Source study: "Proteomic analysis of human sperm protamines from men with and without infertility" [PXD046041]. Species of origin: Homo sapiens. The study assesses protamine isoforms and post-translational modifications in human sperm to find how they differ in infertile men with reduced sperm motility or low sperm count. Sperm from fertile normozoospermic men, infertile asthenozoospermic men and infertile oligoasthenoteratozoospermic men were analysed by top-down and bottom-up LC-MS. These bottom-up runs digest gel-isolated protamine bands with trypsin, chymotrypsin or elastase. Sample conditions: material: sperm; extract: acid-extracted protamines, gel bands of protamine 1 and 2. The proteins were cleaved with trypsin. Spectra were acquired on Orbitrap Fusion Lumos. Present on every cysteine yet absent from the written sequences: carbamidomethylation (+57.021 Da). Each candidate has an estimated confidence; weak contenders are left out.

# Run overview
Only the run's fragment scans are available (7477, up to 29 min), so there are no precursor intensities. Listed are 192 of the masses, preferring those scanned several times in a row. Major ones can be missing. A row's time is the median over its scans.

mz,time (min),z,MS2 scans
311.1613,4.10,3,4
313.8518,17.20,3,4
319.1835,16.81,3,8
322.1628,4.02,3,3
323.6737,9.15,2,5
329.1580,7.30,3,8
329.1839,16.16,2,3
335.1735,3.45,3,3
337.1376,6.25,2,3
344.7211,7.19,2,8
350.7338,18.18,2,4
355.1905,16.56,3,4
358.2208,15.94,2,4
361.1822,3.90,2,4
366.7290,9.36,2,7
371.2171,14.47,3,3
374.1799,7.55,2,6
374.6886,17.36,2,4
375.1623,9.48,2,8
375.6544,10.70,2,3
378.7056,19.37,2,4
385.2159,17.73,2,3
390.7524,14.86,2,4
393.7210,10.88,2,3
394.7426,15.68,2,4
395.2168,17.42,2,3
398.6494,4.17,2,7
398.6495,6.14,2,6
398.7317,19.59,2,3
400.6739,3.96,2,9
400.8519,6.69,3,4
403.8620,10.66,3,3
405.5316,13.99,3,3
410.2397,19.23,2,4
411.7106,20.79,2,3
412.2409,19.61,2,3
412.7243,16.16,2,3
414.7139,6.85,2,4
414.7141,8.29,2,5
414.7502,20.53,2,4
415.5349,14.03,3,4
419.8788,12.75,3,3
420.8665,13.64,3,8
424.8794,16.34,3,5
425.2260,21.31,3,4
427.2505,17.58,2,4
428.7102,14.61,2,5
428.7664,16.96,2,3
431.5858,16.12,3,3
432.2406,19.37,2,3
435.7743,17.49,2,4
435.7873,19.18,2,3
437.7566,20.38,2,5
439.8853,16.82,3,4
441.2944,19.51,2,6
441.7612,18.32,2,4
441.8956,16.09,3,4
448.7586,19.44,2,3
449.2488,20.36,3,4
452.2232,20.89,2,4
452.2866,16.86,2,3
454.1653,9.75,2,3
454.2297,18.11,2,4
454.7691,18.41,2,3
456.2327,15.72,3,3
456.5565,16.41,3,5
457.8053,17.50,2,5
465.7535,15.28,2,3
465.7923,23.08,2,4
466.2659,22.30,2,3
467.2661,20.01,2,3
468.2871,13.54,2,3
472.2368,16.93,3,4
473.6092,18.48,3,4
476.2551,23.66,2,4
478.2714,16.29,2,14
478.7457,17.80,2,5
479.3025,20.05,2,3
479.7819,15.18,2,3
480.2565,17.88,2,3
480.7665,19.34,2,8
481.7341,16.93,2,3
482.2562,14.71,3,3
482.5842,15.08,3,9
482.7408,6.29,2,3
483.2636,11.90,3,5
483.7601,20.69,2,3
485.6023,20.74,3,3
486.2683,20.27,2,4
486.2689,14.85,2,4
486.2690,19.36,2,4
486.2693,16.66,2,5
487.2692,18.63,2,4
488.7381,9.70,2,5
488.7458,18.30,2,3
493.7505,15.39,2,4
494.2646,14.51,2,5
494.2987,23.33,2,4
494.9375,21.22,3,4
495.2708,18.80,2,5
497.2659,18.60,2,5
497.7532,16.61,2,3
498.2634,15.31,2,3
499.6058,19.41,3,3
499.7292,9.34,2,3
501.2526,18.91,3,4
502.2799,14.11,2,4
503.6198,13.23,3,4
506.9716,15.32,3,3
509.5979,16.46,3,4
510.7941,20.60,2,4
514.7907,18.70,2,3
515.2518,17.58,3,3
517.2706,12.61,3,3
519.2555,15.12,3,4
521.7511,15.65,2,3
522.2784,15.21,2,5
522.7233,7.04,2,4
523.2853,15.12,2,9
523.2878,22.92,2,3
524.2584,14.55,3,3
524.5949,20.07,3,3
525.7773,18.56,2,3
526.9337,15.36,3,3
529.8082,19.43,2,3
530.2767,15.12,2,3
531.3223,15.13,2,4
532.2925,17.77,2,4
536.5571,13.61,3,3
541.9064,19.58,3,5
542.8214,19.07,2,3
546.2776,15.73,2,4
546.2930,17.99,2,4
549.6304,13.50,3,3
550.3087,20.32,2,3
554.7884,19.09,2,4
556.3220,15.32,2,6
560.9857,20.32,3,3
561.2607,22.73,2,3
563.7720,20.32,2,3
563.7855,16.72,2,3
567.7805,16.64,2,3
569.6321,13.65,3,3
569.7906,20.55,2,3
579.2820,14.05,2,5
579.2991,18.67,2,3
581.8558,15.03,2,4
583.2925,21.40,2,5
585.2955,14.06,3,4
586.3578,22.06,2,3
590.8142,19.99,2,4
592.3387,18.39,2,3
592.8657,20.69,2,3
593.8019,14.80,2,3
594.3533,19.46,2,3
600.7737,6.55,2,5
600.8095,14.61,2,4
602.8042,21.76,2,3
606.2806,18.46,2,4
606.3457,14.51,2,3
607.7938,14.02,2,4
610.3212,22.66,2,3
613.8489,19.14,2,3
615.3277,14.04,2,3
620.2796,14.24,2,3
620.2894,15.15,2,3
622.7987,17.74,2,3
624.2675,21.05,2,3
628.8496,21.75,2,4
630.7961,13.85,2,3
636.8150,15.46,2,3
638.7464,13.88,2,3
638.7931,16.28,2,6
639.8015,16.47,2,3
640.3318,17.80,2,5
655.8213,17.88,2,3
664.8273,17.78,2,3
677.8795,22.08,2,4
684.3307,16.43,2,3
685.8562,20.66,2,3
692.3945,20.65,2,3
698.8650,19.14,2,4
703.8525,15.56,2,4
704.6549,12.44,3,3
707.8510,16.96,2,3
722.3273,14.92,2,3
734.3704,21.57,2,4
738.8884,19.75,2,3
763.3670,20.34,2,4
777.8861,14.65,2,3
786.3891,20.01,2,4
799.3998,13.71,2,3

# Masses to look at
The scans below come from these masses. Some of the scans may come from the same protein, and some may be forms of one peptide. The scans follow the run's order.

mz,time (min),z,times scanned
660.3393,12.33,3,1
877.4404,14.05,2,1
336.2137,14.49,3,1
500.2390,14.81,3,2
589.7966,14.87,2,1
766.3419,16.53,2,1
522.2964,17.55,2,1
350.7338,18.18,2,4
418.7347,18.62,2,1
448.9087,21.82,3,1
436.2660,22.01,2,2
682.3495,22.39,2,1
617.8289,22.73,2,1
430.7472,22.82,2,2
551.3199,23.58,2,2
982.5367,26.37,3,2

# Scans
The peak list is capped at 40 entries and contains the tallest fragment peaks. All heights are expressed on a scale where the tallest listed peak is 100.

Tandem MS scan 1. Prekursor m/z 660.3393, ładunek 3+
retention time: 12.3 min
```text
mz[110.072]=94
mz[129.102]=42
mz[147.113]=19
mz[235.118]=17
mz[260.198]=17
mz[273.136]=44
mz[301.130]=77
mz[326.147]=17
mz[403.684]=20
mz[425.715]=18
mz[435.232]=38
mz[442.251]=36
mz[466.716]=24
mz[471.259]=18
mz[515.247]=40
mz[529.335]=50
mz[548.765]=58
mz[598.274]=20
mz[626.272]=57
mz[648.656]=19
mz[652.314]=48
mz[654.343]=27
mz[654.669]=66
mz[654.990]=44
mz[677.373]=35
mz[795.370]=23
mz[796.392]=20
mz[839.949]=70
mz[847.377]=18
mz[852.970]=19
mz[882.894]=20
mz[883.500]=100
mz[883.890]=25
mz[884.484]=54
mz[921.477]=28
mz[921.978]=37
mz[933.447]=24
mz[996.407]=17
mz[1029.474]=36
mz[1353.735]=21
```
Peak labels:
| m/z | ion |
|---|---|
| 147.113 | y1 +K |
| 260.198 | y2 +L |
| 529.335 | y5 +PAT |
| 883.500 | y8 +PEQ |
| 442.251 | y8 2+ |
| 1353.735 | y13 |
| 677.373 | y13 2+ |
| 839.949 | y16 2+ +TSH |
| 921.477 | y17 2+ +Y |
| 301.130 | b2 +HY |
| 626.272 | b5 +TSH |
| 548.765 | b10 2+ |
| 129.102 | y1-H2O |
| 403.684 | b7-H2O 2+ |
| 273.136 | a2 |
| 598.274 | a5 |
| 654.343 | p-H2O 3+ |
| 654.669 | p-NH3 3+ |
| 235.118 | internal HP |
| 326.147 | internal TSH |
| 471.259 | internal PTSGK |
| 110.072 | Imm-H |
| 921.978 | y17 2+ M+1 |
Peptide call: HYTSHPTSGKPEQPATLK
Assignment confidence: 90%
From: E3 ubiquitin-protein ligase SH3RF2 (SH3RF2, Q8TEC5)

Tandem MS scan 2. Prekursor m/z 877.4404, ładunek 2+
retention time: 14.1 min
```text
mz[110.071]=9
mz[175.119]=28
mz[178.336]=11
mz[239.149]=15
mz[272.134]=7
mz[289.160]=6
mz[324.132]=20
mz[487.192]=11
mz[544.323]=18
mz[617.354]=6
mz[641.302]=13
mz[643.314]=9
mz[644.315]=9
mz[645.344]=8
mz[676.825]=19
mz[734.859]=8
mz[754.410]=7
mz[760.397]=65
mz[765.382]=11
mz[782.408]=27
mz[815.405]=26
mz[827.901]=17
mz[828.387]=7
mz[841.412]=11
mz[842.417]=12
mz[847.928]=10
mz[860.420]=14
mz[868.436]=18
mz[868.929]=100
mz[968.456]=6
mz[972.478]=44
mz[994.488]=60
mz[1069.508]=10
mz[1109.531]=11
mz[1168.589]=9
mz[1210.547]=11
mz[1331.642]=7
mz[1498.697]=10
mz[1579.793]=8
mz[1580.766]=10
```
Peak labels:
| m/z | ion |
|---|---|
| 175.119 | y1 +R |
| 289.160 | y2 +N |
| 544.323 | y5 +AAI |
| 760.397 | y7 +SE |
| 972.478 | y9 +PD |
| 1109.531 | y10 +H |
| 1498.697 | y13 +QNF |
| 827.901 | y14 2+ +R |
| 645.344 | b5 |
| 782.408 | b6 +H |
| 994.488 | b8 +PD |
| 1210.547 | b10 +SE |
| 641.302 | b11 2+ +A |
| 676.825 | b12 2+ +A |
| 272.134 | y2-NH3 |
| 239.149 | b2-NH3 |
| 765.382 | b6-NH3 |
| 617.354 | a5 |
| 754.410 | a6 |
| 868.436 | p-H2O 2+ |
| 868.929 | p-NH3 2+ |
| 110.071 | Imm-H |
Peptide call: VRQNFHPDSEAAINR
Assignment confidence: 99%
From: Ferritin, mitochondrial (FTMT, Q8N4E7)

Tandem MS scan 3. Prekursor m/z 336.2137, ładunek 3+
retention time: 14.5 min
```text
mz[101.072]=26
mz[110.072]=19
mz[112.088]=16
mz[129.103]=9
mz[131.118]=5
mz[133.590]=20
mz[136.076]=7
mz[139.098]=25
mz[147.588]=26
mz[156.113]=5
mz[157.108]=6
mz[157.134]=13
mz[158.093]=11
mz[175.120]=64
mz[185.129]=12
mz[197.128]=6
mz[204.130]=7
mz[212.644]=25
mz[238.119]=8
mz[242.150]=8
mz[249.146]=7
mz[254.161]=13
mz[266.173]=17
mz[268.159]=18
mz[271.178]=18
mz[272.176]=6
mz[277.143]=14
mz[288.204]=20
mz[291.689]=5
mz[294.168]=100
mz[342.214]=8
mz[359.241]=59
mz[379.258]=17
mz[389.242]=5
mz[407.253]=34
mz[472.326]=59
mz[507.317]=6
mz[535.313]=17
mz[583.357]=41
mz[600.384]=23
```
Peak labels:
| m/z | ion |
|---|---|
| 175.120 | y1 +R |
| 288.204 | y2 +I |
| 359.241 | y3 +A |
| 472.326 | y4 +L |
| 600.384 | y5 +Q |
| 294.168 | b2 +RH |
| 147.588 | b2 2+ |
| 407.253 | b3 +L |
| 204.130 | b3 2+ |
| 535.313 | b4 +Q |
| 268.159 | b4 2+ |
| 157.108 | y1-H2O |
| 158.093 | y1-NH3 |
| 271.178 | y2-NH3 |
| 342.214 | y3-NH3 |
| 583.357 | y5-NH3 |
| 277.143 | b2-NH3 |
| 389.242 | b3-H2O |
| 266.173 | a2 |
| 379.258 | a3 |
| 507.317 | a4 |
| 157.134 | internal LA-CO |
| 185.129 | internal LA |
| 242.150 | internal LQ |
| 101.072 | Imm-Q |
| 110.072 | Imm-H |
| 112.088 | Imm-R-NH3 |
Peptide call: RHLQLAIR
Assignment confidence: 99%
From: Histone H2A type 1-A (H2AC1, Q96QV6) (or a close relative)

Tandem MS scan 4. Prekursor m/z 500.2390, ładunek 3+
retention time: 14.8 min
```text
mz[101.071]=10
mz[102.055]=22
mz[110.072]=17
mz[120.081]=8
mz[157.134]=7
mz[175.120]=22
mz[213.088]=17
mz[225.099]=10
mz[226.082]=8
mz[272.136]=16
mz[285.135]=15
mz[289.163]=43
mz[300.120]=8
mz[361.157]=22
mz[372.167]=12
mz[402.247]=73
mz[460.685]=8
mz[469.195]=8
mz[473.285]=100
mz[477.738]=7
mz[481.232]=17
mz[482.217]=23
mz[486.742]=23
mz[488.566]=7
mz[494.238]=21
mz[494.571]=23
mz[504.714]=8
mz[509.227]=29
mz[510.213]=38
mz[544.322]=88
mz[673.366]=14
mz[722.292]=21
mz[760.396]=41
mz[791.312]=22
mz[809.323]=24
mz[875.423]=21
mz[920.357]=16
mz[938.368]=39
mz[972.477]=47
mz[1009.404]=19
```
Compared with scan 2, the neutral mass is about 255.17 Da lighter. The peaks in common include scan 2's y1, y2, y5, y7 and y9.
Peak labels:
| m/z | ion |
|---|---|
| 175.120 | y1 +R |
| 289.163 | y2 +N |
| 402.247 | y3 +I |
| 473.285 | y4 +A |
| 544.322 | y5 +A |
| 673.366 | y6 +E |
| 760.396 | y7 +S |
| 875.423 | y8 +D |
| 972.477 | y9 +P |
| 486.742 | y9 2+ |
| 272.136 | y2-NH3 |
| 477.738 | y9-H2O 2+ |
| 225.099 | b2-H2O |
| 226.082 | b2-NH3 |
| 372.167 | b3-H2O |
| 509.227 | b4-H2O |
| 510.213 | b4-NH3 |
| 722.292 | b6-NH3 |
| 361.157 | b6-H2O 2+ |
| 809.323 | b7-NH3 |
| 938.368 | b8-NH3 |
| 469.195 | b8-H2O 2+ |
| 1009.404 | b9-NH3 |
| 504.714 | b9-H2O 2+ |
| 101.071 | a1 |
| 494.238 | p-H2O 3+ |
| 213.088 | internal PD |
| 285.135 | internal FH |
| 300.120 | internal PDS |
| 102.055 | Imm-E |
| 110.072 | Imm-H |
| 120.081 | Imm-F |
| 494.571 | p-H2O 3+ M+1 |
Peptide call: QNFHPDSEAAINR
Assignment confidence: 99%
From: Ferritin, mitochondrial (FTMT, Q8N4E7)

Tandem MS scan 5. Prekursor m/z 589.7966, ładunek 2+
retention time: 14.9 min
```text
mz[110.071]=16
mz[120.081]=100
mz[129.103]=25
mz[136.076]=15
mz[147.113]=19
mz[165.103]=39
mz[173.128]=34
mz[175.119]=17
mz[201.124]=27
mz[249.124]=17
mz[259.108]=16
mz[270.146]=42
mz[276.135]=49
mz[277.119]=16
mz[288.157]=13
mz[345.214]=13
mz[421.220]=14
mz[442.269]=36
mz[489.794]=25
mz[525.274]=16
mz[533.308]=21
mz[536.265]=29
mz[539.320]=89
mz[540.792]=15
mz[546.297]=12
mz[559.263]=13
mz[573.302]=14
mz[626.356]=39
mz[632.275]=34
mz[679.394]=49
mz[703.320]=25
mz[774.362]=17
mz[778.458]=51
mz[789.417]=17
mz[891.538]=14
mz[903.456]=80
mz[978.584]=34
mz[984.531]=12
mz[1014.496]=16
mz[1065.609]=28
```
Peak labels:
| m/z | ion |
|---|---|
| 147.113 | y1 +K |
| 345.214 | y3 +PT |
| 442.269 | y4 +P |
| 539.320 | y5 +P |
| 626.356 | y6 +S |
| 789.417 | y7 +Y |
| 903.456 | y8 +N |
| 276.135 | b2 +FQ |
| 129.103 | y1-H2O |
| 1014.496 | y9-NH3 |
| 259.108 | b2-NH3 |
| 120.081 | Imm-F |
| 136.076 | Imm-Y |
Peptide call: FQNYSPPPTK
Assignment confidence: 99%
From: E3 ubiquitin-protein ligase SH3RF2 (SH3RF2, Q8TEC5)

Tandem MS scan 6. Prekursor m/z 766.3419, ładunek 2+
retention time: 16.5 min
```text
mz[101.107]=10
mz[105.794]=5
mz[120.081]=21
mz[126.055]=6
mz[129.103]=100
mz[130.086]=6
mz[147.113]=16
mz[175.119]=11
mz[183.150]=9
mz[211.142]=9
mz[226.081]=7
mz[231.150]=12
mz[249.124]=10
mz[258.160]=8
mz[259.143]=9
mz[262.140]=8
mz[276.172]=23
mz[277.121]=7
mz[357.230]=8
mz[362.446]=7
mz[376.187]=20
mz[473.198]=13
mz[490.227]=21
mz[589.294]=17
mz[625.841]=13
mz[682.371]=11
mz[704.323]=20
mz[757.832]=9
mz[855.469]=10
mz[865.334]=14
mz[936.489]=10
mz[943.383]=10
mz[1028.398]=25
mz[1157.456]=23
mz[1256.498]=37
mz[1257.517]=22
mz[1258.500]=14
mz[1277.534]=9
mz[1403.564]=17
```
Peak labels: no assignments
Peptide call: unassigned

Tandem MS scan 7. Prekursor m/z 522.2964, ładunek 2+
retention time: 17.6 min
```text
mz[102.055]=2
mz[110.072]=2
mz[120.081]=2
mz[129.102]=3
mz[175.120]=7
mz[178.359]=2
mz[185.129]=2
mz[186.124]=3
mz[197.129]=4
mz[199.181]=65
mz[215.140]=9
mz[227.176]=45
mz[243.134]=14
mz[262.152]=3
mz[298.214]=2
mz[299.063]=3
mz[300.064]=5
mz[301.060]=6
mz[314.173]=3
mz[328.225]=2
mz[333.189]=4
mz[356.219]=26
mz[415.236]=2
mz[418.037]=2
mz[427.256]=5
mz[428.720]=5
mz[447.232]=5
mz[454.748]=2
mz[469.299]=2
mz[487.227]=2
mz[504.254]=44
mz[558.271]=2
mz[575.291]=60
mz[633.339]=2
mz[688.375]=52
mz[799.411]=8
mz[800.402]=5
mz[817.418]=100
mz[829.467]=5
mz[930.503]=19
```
Peak labels:
| m/z | ion |
|---|---|
| 175.120 | y1 +R |
| 262.152 | y2 +S |
| 333.189 | y3 +A |
| 447.232 | y4 +N |
| 504.254 | y5 +G |
| 575.291 | y6 +A |
| 688.375 | y7 +L |
| 817.418 | y8 +E |
| 930.503 | y9 +L |
| 227.176 | b2 +IL |
| 356.219 | b3 +E |
| 469.299 | b4 +L |
| 487.227 | y5-NH3 |
| 799.411 | y8-H2O |
| 199.181 | a2 |
| 328.225 | a3 |
| 185.129 | internal LA |
| 215.140 | internal LE-CO |
| 243.134 | internal LE |
| 314.173 | internal ELA |
| 427.256 | internal LELA |
| 102.055 | Imm-E |
Peptide call: ILELAGNASR
Assignment confidence: 99%
From: Histone H2A type 1-A (H2AC1, Q96QV6)

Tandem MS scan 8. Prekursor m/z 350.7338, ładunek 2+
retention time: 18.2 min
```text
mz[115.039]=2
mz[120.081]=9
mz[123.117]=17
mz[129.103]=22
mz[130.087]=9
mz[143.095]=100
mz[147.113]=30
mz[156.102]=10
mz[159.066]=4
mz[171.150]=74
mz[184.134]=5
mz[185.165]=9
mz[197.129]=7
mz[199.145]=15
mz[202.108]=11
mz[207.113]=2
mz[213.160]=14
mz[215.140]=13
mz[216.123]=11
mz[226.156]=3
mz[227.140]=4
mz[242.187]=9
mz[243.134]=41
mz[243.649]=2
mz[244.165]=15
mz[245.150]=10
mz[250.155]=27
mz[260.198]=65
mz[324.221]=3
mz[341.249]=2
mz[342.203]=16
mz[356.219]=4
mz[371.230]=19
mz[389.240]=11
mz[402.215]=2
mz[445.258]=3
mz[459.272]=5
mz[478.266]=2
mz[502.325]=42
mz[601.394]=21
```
Peak labels: no assignments
Peptide call: no reliable match

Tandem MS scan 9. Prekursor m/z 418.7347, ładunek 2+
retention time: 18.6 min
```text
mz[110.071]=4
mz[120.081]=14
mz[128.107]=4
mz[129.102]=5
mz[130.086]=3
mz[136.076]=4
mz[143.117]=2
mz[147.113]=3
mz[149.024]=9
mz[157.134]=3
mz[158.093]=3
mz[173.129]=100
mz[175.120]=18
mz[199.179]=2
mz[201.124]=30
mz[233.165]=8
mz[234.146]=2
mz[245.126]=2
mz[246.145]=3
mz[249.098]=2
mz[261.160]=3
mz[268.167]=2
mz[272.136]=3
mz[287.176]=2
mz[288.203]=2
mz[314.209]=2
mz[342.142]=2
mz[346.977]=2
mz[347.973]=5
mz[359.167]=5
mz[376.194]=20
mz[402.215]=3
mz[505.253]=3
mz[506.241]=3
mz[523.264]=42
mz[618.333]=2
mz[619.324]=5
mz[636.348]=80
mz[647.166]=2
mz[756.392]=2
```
Peak labels:
| m/z | ion |
|---|---|
| 175.120 | y1 +R |
| 376.194 | y3 +SN |
| 523.264 | y4 +F |
| 636.348 | y5 +L |
| 201.124 | b2 +SI |
| 314.209 | b3 +L |
| 158.093 | y1-NH3 |
| 272.136 | y2-NH3 |
| 359.167 | y3-NH3 |
| 505.253 | y4-H2O |
| 506.241 | y4-NH3 |
| 618.333 | y5-H2O |
| 619.324 | y5-NH3 |
| 173.129 | a2 |
| 233.165 | internal LF-CO |
| 261.160 | internal LF |
| 120.081 | Imm-F |
Peptide call: SILFSNR
Assignment confidence: 55%
From: Tetratricopeptide repeat protein 1 (TTC1, Q99614), if the peptide is right

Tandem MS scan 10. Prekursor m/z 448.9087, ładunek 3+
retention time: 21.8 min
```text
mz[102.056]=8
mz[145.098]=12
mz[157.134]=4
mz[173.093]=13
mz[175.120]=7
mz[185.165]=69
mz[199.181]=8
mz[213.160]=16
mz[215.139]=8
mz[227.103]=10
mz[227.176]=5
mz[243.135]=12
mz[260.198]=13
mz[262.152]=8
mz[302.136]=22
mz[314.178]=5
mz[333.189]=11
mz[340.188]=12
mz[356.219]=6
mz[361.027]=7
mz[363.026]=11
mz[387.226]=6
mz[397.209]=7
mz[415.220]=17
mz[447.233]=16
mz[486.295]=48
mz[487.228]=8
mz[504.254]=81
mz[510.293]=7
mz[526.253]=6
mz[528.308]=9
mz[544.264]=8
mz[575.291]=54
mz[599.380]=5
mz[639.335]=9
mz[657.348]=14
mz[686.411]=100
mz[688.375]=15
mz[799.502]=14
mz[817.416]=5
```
Compared with scan 7, the neutral mass is about 301.13 Da heavier. Recurring here: that scan's y1, y2, y3, y4, y5, y6, y7 and y8. Moved by the same mass: scan 7's b2 to 528.308 (b5 here), b3 to 657.348 (b6 here).
Peak labels:
| m/z | ion |
|---|---|
| 175.120 | y1 +R |
| 262.152 | y2 +S |
| 333.189 | y3 +A |
| 447.233 | y4 +N |
| 504.254 | y5 +G |
| 575.291 | y6 +A |
| 688.375 | y7 +L |
| 817.416 | y8 +E |
| 173.093 | b2 +TA |
| 302.136 | b3 +E |
| 415.220 | b4 +I |
| 528.308 | b5 +L |
| 657.348 | b6 +E |
| 487.228 | y5-NH3 |
| 397.209 | b4-H2O |
| 510.293 | b5-H2O |
| 639.335 | b6-H2O |
| 145.098 | a2 |
| 387.226 | a4 |
| 199.181 | internal IL-CO |
| 215.139 | internal EI-CO |
| 227.176 | internal IL |
| 243.135 | internal EI |
| 356.219 | internal EIL |
| 102.056 | Imm-E |
Peptide call: TAEILELAGNASR
Assignment confidence: 99%
From: Histone H2A type 1-A (H2AC1, Q96QV6)

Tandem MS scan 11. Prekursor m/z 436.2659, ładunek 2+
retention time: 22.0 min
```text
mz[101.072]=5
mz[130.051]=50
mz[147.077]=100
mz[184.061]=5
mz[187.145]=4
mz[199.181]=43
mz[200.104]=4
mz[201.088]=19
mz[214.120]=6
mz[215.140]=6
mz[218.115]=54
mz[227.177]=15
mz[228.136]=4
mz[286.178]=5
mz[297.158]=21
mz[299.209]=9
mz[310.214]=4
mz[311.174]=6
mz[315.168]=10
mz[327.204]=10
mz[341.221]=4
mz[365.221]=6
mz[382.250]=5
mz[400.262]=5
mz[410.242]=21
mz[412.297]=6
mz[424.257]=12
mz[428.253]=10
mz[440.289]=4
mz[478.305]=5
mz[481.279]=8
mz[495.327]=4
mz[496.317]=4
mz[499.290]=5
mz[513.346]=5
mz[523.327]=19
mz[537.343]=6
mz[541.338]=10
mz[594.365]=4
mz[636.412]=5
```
Peak labels:
| m/z | ion |
|---|---|
| 147.077 | y1 +Q |
| 218.115 | y2 +A |
| 227.177 | b2 +LL |
| 341.221 | b4 +GG |
| 440.289 | b5 +V |
| 541.338 | b6 +T |
| 130.051 | y1-NH3 |
| 200.104 | y2-H2O |
| 201.088 | y2-NH3 |
| 523.327 | b6-H2O |
| 636.412 | b7-H2O |
| 199.181 | a2 |
| 412.297 | a5 |
| 513.346 | a6 |
| 187.145 | internal TI-CO |
| 214.120 | internal GGV |
| 215.140 | internal TI |
| 228.136 | internal LGG |
| 286.178 | internal TIA |
| 315.168 | internal GGVT |
| 327.204 | internal LGGV |
| 101.072 | Imm-Q |
Peptide call: LLGGVTIAQ
Assignment confidence: 99%
From: Histone H2A type 1-A (H2AC1, Q96QV6) (or a close relative)

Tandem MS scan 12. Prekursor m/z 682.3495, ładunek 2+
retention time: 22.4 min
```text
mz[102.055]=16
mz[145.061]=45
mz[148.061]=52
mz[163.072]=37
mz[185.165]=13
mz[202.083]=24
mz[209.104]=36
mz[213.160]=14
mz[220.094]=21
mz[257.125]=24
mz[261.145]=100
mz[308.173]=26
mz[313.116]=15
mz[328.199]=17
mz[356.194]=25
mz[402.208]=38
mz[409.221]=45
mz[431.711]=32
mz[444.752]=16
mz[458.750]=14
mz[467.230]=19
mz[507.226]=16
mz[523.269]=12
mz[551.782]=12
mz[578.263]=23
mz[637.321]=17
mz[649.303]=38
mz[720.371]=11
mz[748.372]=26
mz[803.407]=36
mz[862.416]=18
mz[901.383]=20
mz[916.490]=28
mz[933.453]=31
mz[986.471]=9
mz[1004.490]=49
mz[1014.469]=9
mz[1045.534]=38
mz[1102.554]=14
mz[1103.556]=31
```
Peak labels:
| m/z | ion |
|---|---|
| 148.061 | y1 +E |
| 261.145 | y2 +L |
| 356.194 | b5 |
| 862.416 | b9 |
| 933.453 | b10 +A |
| 1004.490 | b11 +A |
| 1103.556 | b12 +V |
| 986.471 | b11-H2O |
| 328.199 | a5 |
| 257.125 | internal GAGA |
| 507.226 | internal PVYM[Oxidation] |
| 578.263 | internal PVYM[Oxidation]A |
| 649.303 | internal PVYM[Oxidation]AA |
| 102.055 | Imm-E |
Peptide call: VGAGAPVYM[Oxidation]AAVLE
Assignment confidence: 90%
From: Histone H2A type 2-A (H2AC18, Q6FI13) (or a close relative)

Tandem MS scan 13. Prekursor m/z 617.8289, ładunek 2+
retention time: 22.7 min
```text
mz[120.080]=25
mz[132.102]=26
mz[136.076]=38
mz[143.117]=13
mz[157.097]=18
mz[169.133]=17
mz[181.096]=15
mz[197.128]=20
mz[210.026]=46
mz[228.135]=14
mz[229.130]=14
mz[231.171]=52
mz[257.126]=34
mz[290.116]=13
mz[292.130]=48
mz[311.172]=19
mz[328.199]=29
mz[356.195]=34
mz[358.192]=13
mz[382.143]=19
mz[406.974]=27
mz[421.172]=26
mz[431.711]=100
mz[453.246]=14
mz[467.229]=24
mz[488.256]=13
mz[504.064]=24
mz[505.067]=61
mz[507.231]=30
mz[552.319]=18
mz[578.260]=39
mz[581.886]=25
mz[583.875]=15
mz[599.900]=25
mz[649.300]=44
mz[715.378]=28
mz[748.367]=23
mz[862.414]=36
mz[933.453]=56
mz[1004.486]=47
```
Compared with scan 12, this peptide measures about 129.04 Da lighter. Shared peaks include scan 12's b5, b9, b10 and b11. Shifted by that mass: that scan's y2 to 132.102 (y1 here).
Peak labels:
| m/z | ion |
|---|---|
| 132.102 | y1 +L |
| 231.171 | y2 +V |
| 157.097 | b2 +VG |
| 228.135 | b3 +A |
| 356.195 | b5 +GA |
| 453.246 | b6 +P |
| 552.319 | b7 +V |
| 715.378 | b8 +Y |
| 862.414 | b9 +M[Oxidation] |
| 933.453 | b10 +A |
| 1004.486 | b11 +A |
| 328.199 | a5 |
| 257.126 | internal GAGA |
| 290.116 | internal M[Oxidation]AA |
| 382.143 | internal YM[Oxidation]A |
| 507.231 | internal PVYM[Oxidation] |
| 649.300 | internal PVYM[Oxidation]AA |
| 136.076 | Imm-Y |
Peptide call: VGAGAPVYM[Oxidation]AAVL
Assignment confidence: 99%
From: Histone H2A type 2-A (H2AC18, Q6FI13) (or a close relative)

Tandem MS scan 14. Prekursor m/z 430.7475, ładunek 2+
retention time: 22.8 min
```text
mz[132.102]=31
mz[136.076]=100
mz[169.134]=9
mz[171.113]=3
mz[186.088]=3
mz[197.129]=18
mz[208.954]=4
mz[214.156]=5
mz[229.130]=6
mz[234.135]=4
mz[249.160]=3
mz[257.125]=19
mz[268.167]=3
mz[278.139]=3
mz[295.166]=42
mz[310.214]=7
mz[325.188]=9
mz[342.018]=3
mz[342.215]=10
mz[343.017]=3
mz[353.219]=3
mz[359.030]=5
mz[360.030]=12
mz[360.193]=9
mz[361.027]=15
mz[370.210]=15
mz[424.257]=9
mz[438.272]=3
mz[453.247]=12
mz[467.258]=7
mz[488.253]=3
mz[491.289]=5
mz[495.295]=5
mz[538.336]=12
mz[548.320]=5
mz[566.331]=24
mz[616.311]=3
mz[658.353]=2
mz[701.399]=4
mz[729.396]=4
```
Peak labels:
| m/z | ion |
|---|---|
| 132.102 | y1 +L |
| 295.166 | y2 +Y |
| 491.289 | y4 +PV |
| 171.113 | b2 +IG |
| 370.210 | b5 +AGA |
| 566.331 | b7 +PV |
| 729.396 | b8 +Y |
| 548.320 | b7-H2O |
| 214.156 | a3 |
| 342.215 | a5 |
| 538.336 | a7 |
| 701.399 | a8 |
| 169.134 | internal PV-CO |
| 186.088 | internal GAG |
| 197.129 | internal PV |
| 257.125 | internal GAGA |
| 268.167 | internal APV |
| 325.188 | internal GAPV |
| 360.193 | internal PVY |
| 136.076 | Imm-Y |
Peptide call: IGAGAPVYL
Assignment confidence: 99%
From: Histone H2A type 1-A (H2AC1, Q96QV6)

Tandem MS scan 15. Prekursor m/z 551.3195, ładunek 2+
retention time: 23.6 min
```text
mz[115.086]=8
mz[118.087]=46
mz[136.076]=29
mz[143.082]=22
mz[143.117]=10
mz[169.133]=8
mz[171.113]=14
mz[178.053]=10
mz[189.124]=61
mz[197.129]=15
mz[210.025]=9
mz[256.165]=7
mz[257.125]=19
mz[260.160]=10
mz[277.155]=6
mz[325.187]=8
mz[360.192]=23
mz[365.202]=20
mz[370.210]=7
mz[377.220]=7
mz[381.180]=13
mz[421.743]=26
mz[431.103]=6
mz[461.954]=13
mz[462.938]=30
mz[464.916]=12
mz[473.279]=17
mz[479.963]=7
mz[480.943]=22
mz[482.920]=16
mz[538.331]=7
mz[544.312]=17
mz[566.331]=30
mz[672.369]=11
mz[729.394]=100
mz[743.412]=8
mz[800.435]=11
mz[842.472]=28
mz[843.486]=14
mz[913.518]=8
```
Compared with scan 14, the neutral mass is about 241.14 Da heavier. Shared peaks include scan 14's b2, b5, b7 and b8.
Peak labels:
| m/z | ion |
|---|---|
| 118.087 | y1 +V |
| 189.124 | y2 +A |
| 260.160 | y3 +A |
| 171.113 | b2 +IG |
| 370.210 | b5 +AGA |
| 566.331 | b7 +PV |
| 729.394 | b8 +Y |
| 842.472 | b9 +L |
| 913.518 | b10 +A |
| 143.117 | a2 |
| 115.086 | internal AA-CO |
| 143.082 | internal AA |
| 169.133 | internal PV-CO |
| 197.129 | internal PV |
| 256.165 | internal LAA |
| 257.125 | internal GAGA |
| 277.155 | internal YL |
| 325.187 | internal GAPV |
| 360.192 | internal PVY |
| 473.279 | internal PVYL |
| 544.312 | internal PVYLA |
| 136.076 | Imm-Y |
Peptide call: IGAGAPVYLAAV
Assignment confidence: 99%
From: Histone H2A type 1-A (H2AC1, Q96QV6)

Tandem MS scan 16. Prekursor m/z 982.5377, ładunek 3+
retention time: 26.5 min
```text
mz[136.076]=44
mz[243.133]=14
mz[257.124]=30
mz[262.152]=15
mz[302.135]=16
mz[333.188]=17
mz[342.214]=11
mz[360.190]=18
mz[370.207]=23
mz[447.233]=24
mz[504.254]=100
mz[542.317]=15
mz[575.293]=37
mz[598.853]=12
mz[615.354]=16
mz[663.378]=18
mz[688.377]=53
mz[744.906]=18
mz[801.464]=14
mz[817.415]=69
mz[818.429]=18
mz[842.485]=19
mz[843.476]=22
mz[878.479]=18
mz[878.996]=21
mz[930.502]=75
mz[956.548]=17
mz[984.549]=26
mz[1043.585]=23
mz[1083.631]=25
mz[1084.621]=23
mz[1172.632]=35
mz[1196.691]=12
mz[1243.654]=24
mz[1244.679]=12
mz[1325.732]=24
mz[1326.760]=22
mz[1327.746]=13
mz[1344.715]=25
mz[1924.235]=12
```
Against scan 10, this peptide measures about 1600.89 Da heavier. Recurring here: that scan's y2, y3, y4, y5, y6, y7 and y8.
Peak labels:
| m/z | ion |
|---|---|
| 262.152 | y2 +SR |
| 333.188 | y3 +A |
| 447.233 | y4 +N |
| 504.254 | y5 +G |
| 575.293 | y6 +A |
| 688.377 | y7 +L |
| 817.415 | y8 +E |
| 930.502 | y9 +L |
| 1043.585 | y10 +I |
| 1172.632 | y11 +E |
| 1243.654 | y12 +A |
| 1344.715 | y13 +T |
| 370.207 | b5 |
| 842.485 | b9 |
| 984.549 | b11 +AA |
| 1083.631 | b12 +V |
| 1196.691 | b13 +L |
| 1325.732 | b14 +E |
| 342.214 | a5 |
| 243.133 | internal LE |
| 257.124 | internal GAGA |
| 302.135 | internal TAE |
| 360.190 | internal PVY |
| 615.354 | internal PVYLAA |
| 136.076 | Imm-Y |
Peptide call: IGAGAPVYLAAVLEYLTAEILELAGNASR
Assignment confidence: 99%
From: Histone H2A type 1-A (H2AC1, Q96QV6)

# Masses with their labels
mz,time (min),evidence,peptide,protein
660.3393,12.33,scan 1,HYTSHPTSGKPEQPATLK,SH3RF2
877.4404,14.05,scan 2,VRQNFHPDSEAAINR,FTMT
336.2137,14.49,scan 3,RHLQLAIR,H2AC1 (or a close relative)
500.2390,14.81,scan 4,QNFHPDSEAAINR,FTMT
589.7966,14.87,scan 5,FQNYSPPPTK,SH3RF2
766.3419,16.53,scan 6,unassigned,-
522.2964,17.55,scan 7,ILELAGNASR,H2AC1
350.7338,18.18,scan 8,unassigned,-
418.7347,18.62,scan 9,SILFSNR (uncertain),"TTC1, if the peptide is right"
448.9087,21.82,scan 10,TAEILELAGNASR,H2AC1
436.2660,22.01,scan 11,LLGGVTIAQ,H2AC1 (or a close relative)
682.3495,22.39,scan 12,VGAGAPVYM[Oxidation]AAVLE,H2AC18 (or a close relative)
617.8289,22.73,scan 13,VGAGAPVYM[Oxidation]AAVL,H2AC18 (or a close relative)
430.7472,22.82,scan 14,IGAGAPVYL,H2AC1
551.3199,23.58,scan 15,IGAGAPVYLAAV,H2AC1
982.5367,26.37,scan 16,IGAGAPVYLAAVLEYLTAEILELAGNASR,H2AC1

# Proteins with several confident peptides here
- Scans 1 and 5: 2 peptides of E3 ubiquitin-protein ligase SH3RF2 (SH3RF2, Q8TEC5). These scans cover residues 645-672 of its 729 residues.
- Scans 2 and 4: 2 peptides of Ferritin, mitochondrial (FTMT, Q8N4E7). These scans cover residues 68-82 of its 242 residues.
- Scans 3, 7, 10, 11, 14, 15 and 16: 7 peptides of Histone H2A type 1-A (H2AC1, Q96QV6). These scans cover residues 44-72, 82-89 and 97-105 of its 131 residues. 2 of the peptides could also come from a close relative.
- Scans 12 and 13: 2 peptides of Histone H2A type 2-A (H2AC18, Q6FI13). These scans cover residues 44-57 of its 130 residues. Each could also come from a close relative.